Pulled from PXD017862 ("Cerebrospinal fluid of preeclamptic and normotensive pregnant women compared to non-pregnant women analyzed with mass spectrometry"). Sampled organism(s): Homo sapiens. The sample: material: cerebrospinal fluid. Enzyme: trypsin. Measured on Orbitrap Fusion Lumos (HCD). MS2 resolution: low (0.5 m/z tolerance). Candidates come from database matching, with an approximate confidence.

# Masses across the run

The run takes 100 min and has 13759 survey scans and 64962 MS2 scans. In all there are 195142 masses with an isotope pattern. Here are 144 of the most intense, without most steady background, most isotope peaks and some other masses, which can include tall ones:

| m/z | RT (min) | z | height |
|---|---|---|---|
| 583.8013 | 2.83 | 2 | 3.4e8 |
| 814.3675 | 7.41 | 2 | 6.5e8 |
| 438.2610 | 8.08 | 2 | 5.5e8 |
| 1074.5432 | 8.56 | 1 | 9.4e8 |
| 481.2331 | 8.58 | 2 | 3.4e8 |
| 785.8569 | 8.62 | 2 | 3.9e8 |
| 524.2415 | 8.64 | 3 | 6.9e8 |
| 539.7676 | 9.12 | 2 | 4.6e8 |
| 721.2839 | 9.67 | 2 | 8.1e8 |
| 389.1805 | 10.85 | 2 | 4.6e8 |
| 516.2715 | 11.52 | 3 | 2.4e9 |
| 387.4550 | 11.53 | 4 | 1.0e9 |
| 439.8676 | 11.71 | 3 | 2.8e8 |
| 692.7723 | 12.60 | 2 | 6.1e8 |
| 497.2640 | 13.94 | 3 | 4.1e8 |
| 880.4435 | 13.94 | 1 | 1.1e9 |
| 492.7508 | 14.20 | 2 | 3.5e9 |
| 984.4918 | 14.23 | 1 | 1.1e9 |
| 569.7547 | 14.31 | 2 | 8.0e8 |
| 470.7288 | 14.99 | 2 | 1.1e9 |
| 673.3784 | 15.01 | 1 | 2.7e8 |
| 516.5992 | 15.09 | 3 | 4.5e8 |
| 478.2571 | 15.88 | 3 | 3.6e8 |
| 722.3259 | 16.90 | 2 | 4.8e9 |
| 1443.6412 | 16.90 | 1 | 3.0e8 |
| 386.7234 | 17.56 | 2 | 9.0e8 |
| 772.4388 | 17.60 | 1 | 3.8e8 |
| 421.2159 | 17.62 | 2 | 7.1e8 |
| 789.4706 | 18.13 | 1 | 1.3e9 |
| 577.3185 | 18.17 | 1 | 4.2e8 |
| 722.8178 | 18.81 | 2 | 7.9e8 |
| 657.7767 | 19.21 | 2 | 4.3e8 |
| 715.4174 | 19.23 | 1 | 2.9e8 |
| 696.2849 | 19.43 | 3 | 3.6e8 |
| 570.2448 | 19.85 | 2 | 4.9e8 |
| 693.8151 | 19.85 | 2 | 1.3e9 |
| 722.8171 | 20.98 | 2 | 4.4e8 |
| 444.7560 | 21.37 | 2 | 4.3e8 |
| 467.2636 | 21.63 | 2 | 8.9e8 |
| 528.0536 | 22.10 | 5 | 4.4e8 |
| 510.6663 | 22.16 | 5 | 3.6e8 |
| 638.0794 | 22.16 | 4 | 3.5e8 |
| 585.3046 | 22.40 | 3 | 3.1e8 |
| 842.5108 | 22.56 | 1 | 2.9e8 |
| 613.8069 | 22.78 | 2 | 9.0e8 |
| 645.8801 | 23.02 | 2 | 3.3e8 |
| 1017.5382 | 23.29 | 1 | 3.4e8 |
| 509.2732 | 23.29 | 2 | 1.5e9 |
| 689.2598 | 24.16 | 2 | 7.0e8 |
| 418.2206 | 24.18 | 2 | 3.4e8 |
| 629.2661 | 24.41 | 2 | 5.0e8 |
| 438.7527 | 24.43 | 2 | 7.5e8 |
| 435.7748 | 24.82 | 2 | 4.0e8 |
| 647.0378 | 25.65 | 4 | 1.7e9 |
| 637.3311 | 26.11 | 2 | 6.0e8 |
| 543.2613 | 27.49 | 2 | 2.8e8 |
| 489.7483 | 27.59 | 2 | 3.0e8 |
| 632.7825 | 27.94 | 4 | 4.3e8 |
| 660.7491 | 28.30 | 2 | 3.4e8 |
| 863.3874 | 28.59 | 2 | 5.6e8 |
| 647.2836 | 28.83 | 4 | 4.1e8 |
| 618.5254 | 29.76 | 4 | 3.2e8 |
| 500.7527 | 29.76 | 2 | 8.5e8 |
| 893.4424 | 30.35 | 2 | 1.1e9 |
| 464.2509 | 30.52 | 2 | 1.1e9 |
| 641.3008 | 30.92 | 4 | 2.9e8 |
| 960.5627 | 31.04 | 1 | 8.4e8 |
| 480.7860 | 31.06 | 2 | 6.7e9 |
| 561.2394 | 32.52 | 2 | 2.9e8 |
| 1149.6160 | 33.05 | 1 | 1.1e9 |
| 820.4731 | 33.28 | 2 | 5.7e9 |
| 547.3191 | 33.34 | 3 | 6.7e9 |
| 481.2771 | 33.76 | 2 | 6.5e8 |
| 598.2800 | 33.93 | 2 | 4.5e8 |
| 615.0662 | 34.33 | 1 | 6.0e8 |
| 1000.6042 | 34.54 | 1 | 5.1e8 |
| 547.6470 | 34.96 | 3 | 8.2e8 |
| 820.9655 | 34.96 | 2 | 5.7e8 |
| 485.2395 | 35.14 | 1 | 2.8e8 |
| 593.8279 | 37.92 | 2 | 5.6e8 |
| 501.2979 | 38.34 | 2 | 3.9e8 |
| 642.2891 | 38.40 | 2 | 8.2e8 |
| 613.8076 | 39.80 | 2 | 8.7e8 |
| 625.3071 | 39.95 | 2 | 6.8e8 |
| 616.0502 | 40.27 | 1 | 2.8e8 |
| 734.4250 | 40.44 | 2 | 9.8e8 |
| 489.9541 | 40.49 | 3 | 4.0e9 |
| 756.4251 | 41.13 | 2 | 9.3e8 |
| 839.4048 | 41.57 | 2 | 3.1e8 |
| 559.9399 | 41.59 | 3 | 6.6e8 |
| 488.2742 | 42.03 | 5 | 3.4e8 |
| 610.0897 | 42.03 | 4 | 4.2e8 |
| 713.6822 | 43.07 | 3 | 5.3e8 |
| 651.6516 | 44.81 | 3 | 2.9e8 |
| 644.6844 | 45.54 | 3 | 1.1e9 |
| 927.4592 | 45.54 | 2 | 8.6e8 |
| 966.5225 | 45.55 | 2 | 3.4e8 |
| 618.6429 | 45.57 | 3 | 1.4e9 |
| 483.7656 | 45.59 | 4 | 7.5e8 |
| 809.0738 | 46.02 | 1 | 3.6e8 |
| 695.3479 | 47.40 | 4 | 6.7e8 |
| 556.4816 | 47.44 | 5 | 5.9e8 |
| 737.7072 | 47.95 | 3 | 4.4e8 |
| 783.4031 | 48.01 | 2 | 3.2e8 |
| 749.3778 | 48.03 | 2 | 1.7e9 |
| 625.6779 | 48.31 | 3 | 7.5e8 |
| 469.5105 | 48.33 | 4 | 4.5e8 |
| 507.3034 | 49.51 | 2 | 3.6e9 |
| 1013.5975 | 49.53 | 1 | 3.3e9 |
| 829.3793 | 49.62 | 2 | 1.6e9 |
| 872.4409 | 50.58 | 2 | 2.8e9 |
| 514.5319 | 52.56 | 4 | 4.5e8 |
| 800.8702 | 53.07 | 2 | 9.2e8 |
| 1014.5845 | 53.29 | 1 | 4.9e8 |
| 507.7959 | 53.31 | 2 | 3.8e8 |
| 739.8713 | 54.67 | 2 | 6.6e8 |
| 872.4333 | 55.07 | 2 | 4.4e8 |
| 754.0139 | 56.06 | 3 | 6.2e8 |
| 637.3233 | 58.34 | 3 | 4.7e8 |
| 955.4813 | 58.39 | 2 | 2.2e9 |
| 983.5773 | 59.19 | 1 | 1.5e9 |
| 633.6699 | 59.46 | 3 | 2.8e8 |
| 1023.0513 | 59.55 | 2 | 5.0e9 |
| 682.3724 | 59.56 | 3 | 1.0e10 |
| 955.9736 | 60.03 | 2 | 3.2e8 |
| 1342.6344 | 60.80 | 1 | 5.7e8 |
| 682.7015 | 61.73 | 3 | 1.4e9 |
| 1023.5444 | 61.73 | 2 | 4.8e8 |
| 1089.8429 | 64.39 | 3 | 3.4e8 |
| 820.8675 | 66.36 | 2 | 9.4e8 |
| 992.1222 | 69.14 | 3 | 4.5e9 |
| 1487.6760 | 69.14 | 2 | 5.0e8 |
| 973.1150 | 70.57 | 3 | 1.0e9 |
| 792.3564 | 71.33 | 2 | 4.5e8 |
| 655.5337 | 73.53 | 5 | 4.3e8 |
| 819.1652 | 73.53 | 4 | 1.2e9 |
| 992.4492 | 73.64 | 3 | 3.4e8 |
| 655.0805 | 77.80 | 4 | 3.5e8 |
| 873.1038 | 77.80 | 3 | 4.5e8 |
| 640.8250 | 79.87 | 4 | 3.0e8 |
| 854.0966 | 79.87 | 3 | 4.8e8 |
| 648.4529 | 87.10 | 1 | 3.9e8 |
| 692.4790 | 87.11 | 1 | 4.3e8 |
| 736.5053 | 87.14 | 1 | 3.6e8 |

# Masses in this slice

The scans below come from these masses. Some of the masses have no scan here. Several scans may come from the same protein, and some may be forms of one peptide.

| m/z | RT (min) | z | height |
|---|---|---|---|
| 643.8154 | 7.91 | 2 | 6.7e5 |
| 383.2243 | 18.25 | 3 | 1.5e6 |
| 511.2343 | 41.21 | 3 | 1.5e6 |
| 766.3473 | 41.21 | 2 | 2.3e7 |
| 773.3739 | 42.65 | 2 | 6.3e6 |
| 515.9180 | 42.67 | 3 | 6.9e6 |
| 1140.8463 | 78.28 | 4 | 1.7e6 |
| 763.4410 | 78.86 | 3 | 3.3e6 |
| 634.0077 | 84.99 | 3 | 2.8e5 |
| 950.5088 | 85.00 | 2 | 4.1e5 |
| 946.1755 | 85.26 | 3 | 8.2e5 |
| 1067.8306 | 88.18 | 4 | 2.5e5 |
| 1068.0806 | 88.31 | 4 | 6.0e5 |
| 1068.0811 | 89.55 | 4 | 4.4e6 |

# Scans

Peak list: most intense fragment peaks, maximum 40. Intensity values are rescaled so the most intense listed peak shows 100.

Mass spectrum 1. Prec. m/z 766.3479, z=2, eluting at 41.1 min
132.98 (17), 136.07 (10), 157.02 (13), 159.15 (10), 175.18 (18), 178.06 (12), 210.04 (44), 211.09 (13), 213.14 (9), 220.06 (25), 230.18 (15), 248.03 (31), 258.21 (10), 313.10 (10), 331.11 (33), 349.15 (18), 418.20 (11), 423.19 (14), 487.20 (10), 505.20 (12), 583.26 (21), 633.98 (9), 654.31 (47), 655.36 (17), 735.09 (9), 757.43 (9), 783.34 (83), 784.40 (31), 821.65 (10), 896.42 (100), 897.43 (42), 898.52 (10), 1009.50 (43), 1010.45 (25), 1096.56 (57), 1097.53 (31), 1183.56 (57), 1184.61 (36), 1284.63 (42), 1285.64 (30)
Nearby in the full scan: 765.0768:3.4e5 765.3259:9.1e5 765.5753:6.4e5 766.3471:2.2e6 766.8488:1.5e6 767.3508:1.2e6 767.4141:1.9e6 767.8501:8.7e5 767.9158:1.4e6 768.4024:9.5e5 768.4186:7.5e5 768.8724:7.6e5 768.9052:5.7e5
Sequence: C[Carbamidomethyl]STSSLLEAC[Carbamidomethyl]TFR
How sure: confident, 99%
Marked peaks:
175.18 y1
423.19 y3
583.26 y4
654.31 y5
783.34 y6
896.42 y7
1009.50 y8
1096.56 y9
1183.56 y10
1284.63 y11
248.03 b2
349.15 b3
157.02 y1-H2O
633.98 y11-H2O++
230.18 b2-H2O
331.11 b3-H2O
418.20 b4-H2O
505.20 b5-H2O
132.98 a1
220.06 a2
757.43 precursor-H2O++
655.36 y5 isotope
784.40 y6 isotope
897.43 y7 isotope
1010.45 y8 isotope
1097.53 y9 isotope
1184.61 y10 isotope
1285.64 y11 isotope

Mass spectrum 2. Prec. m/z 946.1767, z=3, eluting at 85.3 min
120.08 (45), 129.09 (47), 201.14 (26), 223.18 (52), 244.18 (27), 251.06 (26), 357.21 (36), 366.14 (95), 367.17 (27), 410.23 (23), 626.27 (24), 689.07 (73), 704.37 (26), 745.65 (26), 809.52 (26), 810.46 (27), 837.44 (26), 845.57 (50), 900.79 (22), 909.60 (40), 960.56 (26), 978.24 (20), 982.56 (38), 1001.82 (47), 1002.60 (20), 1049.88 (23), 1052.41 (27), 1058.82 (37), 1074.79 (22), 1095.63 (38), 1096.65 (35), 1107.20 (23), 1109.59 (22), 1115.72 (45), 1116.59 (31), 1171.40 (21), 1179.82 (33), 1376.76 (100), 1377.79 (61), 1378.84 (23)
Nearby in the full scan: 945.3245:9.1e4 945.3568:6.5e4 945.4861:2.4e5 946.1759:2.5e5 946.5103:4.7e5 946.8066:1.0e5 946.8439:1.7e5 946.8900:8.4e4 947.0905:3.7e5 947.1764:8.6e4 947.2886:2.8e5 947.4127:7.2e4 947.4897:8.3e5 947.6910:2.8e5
Sequence: SYDLQDLLAQAELPAILHTELNLQK
How sure: confident, 99%
Marked peaks:
982.56 y8
1095.63 y9
1376.76 y12
689.07 y12++
745.65 y13++
810.46 y14++
909.60 y16++
1001.82 y18++
1115.72 y20++
1179.82 y21++
251.06 b2
366.14 b3
129.09 y1-H2O
704.37 b6-H2O
223.18 a2
845.57 y7 or y15++
367.17 b3 isotope
1377.79 y12 isotope

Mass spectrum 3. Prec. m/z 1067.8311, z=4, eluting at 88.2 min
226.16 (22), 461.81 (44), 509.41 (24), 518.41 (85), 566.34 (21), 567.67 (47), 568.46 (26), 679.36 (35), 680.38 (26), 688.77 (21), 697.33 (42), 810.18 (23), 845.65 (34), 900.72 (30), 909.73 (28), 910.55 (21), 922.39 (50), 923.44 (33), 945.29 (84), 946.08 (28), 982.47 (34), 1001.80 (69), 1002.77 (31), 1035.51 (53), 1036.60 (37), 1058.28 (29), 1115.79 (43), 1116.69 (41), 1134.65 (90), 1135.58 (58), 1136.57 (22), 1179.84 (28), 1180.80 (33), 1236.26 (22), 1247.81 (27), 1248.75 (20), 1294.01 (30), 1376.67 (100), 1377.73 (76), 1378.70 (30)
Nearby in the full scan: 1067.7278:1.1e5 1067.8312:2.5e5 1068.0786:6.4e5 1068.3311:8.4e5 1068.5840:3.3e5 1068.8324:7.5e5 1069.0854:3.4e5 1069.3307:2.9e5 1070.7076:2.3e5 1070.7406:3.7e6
Relative to scan 2, this peptide measures about 1431.79 Da heavier. Shared peaks include scan 2's y8, y12, y14++, y16++, y20++ and y21++.
Sequence: TIHLTMPQLVLQGSYDLQDLLAQAELPAILHTELNLQK
How sure: confident, 99%
Marked peaks:
982.47 y8
1376.67 y12
810.18 y14++
909.73 y16++
1058.28 y19++
1115.79 y20++
1179.84 y21++
1236.26 y22++
1294.01 y23++
566.34 b5
697.33 b6
922.39 b8
461.81 b8++
1035.51 b9
518.41 b9++
567.67 b10++
1247.81 b11
509.41 b9-H2O++
688.77 y12++ or b12++
845.65 y15++ or y7
923.44 b8 isotope
1036.60 b9 isotope
1248.75 b11 isotope
1377.73 y12 isotope

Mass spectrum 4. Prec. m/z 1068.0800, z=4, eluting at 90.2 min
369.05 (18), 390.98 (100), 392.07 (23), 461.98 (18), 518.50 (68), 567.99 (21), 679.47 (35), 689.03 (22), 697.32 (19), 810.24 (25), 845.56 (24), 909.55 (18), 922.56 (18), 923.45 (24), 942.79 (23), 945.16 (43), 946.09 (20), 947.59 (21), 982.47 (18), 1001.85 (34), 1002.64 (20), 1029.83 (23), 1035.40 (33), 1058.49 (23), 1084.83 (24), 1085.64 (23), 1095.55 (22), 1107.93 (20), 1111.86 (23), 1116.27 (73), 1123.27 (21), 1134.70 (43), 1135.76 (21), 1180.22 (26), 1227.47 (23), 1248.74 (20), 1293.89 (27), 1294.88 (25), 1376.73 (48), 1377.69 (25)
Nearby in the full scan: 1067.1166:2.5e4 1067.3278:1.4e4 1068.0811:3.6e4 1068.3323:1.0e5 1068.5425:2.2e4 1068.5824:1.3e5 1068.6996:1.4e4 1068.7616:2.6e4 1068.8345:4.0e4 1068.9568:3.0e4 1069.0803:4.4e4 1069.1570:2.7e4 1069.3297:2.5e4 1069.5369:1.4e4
Sequence: TIHLTMPQLVLQGSYDLQDLLAQAELPAILHTELNLQK via the M+1 peak
How sure: likely, 75%
Not ruled out: anything else, unlikely, 25%
Marked peaks:
845.56 y7
982.47 y8
1095.55 y9
1376.73 y12
810.24 y14++
909.55 y16++
945.16 y17++
1001.85 y18++
1058.49 y19++
1293.89 y23++
697.32 b6
922.56 b8
461.98 b8++
1035.40 b9
518.50 b9++
1134.70 b10
567.99 b10++
679.47 b6-H2O or b12-H2O++
1135.76 b10 isotope
1377.69 y12 isotope

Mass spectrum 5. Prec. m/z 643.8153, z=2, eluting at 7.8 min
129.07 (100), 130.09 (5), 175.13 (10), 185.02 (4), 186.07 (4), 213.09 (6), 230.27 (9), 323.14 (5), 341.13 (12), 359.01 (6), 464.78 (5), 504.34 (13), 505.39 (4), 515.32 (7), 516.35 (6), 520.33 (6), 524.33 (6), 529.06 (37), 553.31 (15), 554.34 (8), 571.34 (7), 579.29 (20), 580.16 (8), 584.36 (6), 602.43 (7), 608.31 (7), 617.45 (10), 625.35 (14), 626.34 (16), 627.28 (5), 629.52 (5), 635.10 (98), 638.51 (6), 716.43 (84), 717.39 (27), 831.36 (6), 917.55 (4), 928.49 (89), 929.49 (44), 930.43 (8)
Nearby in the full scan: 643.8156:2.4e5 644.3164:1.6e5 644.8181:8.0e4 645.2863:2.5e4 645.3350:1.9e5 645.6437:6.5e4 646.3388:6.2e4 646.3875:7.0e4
Sequence: IVQYDPPDDPK
How sure: probable, 85%
Not ruled out: anything else, unlikely, 15%
Marked peaks:
571.34 y5
213.09 b2
341.13 b3
504.34 b4
716.43 b6
928.49 b8
129.07 y1-H2O
553.31 y5-H2O
323.14 b3-H2O
602.43 b5-NH3
635.10 precursor-H2O++
505.39 b4 isotope
717.39 b6 isotope
929.49 b8 isotope

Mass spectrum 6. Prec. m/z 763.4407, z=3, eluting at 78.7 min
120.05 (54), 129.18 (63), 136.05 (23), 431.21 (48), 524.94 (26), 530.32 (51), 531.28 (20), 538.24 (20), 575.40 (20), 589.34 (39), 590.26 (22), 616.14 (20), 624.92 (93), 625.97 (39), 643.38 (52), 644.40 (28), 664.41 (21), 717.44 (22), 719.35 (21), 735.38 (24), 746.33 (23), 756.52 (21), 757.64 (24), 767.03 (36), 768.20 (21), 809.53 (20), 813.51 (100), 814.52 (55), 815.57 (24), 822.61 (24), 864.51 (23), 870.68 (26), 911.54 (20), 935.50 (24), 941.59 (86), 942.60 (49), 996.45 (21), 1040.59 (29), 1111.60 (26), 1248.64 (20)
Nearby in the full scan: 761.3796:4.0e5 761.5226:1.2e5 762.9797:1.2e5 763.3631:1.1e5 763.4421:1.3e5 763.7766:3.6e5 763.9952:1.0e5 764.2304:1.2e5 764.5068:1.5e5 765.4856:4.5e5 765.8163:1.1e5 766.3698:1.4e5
Sequence: LDAHKVLSALQ[Deamidated]AVQGLLVAQGR
How sure: probable, 90%
Marked peaks:
431.21 y4
530.32 y5
643.38 y6
756.52 y7
813.51 y8
941.59 y9
1040.59 y10
1111.60 y11
664.41 b6
864.51 b8
935.50 b9
524.94 b10++
589.34 b11++
1248.64 b12
624.92 b12++
767.03 b15++
757.64 precursor-H2O+++
531.28 y5 isotope
644.40 y6 isotope
814.52 y8 isotope
942.60 y9 isotope

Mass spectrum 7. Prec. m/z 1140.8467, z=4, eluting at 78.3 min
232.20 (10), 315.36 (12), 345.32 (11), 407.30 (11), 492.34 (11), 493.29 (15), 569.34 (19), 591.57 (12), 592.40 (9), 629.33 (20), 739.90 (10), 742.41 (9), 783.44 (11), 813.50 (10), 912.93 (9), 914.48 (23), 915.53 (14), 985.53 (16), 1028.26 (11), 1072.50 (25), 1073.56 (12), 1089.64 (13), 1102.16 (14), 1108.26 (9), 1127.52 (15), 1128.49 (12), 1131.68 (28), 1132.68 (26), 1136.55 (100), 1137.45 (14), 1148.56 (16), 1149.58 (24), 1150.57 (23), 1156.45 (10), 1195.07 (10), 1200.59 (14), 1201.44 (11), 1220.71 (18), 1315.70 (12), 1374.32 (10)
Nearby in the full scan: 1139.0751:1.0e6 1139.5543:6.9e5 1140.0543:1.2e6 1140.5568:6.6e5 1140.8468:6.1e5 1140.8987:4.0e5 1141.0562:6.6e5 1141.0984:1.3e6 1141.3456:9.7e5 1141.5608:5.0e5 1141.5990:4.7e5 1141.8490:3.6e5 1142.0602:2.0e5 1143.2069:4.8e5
Sequence: EPTESTQQLNKPEVLEVTLNRPFLFAVYDQSATALHFLGR via the M+1 peak
How sure: likely, 75%
Not ruled out: EPTESTQQLNKPEVLEVTLNR[Deamidated]PFLFAVYDQSATALHFLGR, unlikely, 5%; anything else, unlikely, 20%
Marked peaks, assuming the first:
232.20 y2
345.32 y3
492.34 y4
629.33 y5
315.36 y5++
742.41 y6
813.50 y7
407.30 y7++
914.48 y8
985.53 y9
493.29 y9++
1072.50 y10
1200.59 y11
1315.70 y12
739.90 y13++
1102.16 y29+++
1195.07 b21-H2O++
912.93 y24+++ or b16++
915.53 y8 isotope
1073.56 y10 isotope
1201.44 y11 isotope

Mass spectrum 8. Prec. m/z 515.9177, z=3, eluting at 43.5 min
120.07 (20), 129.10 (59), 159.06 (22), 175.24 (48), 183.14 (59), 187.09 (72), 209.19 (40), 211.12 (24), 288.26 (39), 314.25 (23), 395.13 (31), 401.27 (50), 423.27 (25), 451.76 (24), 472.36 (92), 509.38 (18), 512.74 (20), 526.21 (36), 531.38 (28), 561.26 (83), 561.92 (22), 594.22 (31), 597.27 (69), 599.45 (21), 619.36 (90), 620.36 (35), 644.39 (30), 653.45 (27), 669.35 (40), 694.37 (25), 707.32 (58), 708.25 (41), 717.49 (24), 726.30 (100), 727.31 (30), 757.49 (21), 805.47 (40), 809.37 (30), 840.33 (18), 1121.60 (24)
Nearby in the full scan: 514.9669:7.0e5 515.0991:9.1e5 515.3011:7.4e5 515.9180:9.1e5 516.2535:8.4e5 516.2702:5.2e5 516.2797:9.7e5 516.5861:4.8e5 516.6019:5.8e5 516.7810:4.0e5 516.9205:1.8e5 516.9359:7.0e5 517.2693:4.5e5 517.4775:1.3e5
Against scan 1, the neutral mass is about 14.05 Da heavier. Recurring here: scan 1's y1 and y3. Moved by the same mass: scan 1's y4 to 597.27 (y5 here).
Sequence: KCSTSSLLEACTFR
How sure: confident, 99%
Marked peaks:
175.24 y1
423.27 y3
526.21 y4
597.27 y5
726.30 y6
594.22 b6
707.32 b7
120.07 imm. F
727.31 y6 isotope

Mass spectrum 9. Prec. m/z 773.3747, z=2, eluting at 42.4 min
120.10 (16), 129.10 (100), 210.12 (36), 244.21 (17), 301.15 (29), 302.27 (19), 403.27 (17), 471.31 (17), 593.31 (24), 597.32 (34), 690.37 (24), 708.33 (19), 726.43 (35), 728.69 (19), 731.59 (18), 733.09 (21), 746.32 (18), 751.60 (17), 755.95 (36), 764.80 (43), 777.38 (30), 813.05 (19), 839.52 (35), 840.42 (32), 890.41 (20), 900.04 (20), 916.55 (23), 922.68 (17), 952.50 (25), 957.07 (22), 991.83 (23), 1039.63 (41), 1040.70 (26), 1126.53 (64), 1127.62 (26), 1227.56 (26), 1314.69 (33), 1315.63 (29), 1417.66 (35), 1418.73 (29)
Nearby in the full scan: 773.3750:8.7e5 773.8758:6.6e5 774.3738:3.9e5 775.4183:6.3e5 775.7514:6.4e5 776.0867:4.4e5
Sequence: KCSTSSLLEACTFR
How sure: confident, 99%
Marked peaks:
597.32 y5
726.43 y6
839.52 y7
952.50 y8
1039.63 y9
1126.53 y10
1227.56 y11
1314.69 y12
1417.66 y13
708.33 y6-H2O
301.15 b3-H2O
403.27 b4-NH3
690.37 b7-NH3
764.80 precursor-H2O++
120.10 imm. F
1040.70 y9 isotope
1127.62 y10 isotope
1315.63 y12 isotope
1418.73 y13 isotope

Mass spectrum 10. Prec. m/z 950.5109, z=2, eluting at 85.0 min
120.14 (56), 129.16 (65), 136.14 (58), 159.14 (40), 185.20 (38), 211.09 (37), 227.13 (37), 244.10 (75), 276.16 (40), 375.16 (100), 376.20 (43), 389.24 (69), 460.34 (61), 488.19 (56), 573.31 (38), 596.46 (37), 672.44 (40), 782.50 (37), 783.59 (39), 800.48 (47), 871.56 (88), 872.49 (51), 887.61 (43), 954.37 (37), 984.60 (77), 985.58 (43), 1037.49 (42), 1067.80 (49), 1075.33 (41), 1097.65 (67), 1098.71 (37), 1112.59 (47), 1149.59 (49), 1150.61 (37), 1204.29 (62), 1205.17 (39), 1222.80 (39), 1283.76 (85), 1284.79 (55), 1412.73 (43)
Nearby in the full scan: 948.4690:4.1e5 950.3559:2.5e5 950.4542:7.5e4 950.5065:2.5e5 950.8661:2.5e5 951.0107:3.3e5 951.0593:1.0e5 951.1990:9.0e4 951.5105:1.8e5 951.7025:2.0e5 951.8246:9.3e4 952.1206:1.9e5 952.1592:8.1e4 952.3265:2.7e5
Sequence: MDQLEGQ[Deamidated]LLAQVLALEK
How sure: probable, 85%
Not ruled out: anything else, unlikely, 15%
Marked peaks:
276.16 y2
389.24 y3
460.34 y4
573.31 y5
672.44 y6
800.48 y7
871.56 y8
984.60 y9
1097.65 y10
1283.76 y12
1412.73 y13
375.16 b3
488.19 b4
129.16 y1-H2O
872.49 y8 isotope
985.58 y9 isotope
1098.71 y10 isotope
1284.79 y12 isotope

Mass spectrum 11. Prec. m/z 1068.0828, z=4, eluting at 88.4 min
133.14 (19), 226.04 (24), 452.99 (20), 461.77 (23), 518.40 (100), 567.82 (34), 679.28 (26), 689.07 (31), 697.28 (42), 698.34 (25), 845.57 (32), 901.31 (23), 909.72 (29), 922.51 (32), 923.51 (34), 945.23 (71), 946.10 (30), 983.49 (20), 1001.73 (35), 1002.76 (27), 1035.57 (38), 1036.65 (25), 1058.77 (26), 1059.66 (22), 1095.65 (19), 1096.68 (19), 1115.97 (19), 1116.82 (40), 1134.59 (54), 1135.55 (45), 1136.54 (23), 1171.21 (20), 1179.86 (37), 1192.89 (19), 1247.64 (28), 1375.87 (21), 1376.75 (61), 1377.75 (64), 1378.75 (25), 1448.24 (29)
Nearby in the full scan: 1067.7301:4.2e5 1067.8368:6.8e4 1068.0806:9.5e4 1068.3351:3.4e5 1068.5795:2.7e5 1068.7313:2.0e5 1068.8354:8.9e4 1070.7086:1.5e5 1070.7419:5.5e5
Sequence: TIHLTMPQLVLQGSYDLQDLLAQAELPAILHTELNLQK via the M+1 peak
How sure: probable, 85%
Not ruled out: anything else, unlikely, 15%
Marked peaks:
1095.65 y9
1376.75 y12
689.07 y12++
909.72 y16++
945.23 y17++
1001.73 y18++
1115.97 y20++
1179.86 y21++
697.28 b6
922.51 b8
461.77 b8++
1035.57 b9
518.40 b9++
1134.59 b10
567.82 b10++
1247.64 b11
679.28 b6-H2O
845.57 y7 or y15++
698.34 b6 isotope
1036.65 b9 isotope
1135.55 b10 isotope
1377.75 y12 isotope

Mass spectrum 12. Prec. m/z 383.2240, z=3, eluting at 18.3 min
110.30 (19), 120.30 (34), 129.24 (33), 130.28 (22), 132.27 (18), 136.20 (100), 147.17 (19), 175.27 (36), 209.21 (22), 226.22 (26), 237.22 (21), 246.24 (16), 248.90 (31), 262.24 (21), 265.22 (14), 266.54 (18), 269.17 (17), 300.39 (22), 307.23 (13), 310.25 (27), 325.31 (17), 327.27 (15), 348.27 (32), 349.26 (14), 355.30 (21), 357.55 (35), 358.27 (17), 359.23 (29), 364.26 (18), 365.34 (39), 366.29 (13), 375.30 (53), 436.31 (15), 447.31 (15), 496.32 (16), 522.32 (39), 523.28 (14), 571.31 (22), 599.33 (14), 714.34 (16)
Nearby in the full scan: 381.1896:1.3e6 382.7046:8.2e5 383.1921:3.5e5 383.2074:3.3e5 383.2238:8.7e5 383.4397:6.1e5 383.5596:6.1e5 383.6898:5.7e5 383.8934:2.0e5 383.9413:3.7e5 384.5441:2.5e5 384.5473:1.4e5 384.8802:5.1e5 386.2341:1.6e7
Sequence: [Acetyl]-LHAAIARPEK
How sure: likely, 75%
Not ruled out: anything else, unlikely, 25%
Marked peaks:
147.17 y1
357.55 y6++
364.26 b3
310.25 b6++
129.24 y1-H2O
265.22 a2 or y4++
110.30 imm. H

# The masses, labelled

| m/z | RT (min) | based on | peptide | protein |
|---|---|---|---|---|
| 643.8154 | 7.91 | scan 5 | IVQYDPPDDPK | DDX18 |
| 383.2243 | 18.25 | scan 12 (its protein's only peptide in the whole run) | [Acetyl]-LHAAIARPEK (uncertain) | ABHD10, if the peptide is right (rests on one peptide) |
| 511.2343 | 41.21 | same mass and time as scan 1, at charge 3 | C[Carbamidomethyl]STSSLLEAC[Carbamidomethyl]TFR | TF |
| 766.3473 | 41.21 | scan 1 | C[Carbamidomethyl]STSSLLEAC[Carbamidomethyl]TFR | TF |
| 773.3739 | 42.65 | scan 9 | KCSTSSLLEACTFR | TF |
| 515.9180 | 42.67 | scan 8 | KCSTSSLLEACTFR | TF |
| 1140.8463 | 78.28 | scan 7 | EPTESTQQLNKPEVLEVTLNRPFLFAVYDQSATALHFLGR via the M+1 peak (modification uncertain) | AGT |
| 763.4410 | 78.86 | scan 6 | LDAHKVLSALQ[Deamidated]AVQGLLVAQGR | AGT |
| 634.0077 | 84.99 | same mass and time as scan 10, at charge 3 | MDQLEGQ[Deamidated]LLAQVLALEK | NPTXR |
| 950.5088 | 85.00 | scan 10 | MDQLEGQ[Deamidated]LLAQVLALEK | NPTXR |
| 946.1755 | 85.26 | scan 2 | SYDLQDLLAQAELPAILHTELNLQK | AGT |
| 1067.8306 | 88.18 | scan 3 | TIHLTMPQLVLQGSYDLQDLLAQAELPAILHTELNLQK | AGT |
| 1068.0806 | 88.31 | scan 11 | TIHLTMPQLVLQGSYDLQDLLAQAELPAILHTELNLQK via the M+1 peak | AGT |
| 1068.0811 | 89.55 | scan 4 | TIHLTMPQLVLQGSYDLQDLLAQAELPAILHTELNLQK via the M+1 peak (uncertain) | AGT, if the peptide is right |

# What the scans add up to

- Scans 1, 8 and 9: 2 peptides of Serotransferrin (TF, P02787). These scans cover residues 683-696 of its 698 residues.
- Scans 2, 3, 6, 7 and 11: 4 peptides of Angiotensinogen (AGT, P01019). These scans cover residues 166-187, 367-404 and 429-468 of its 476 residues. Scan 4 may belong here too.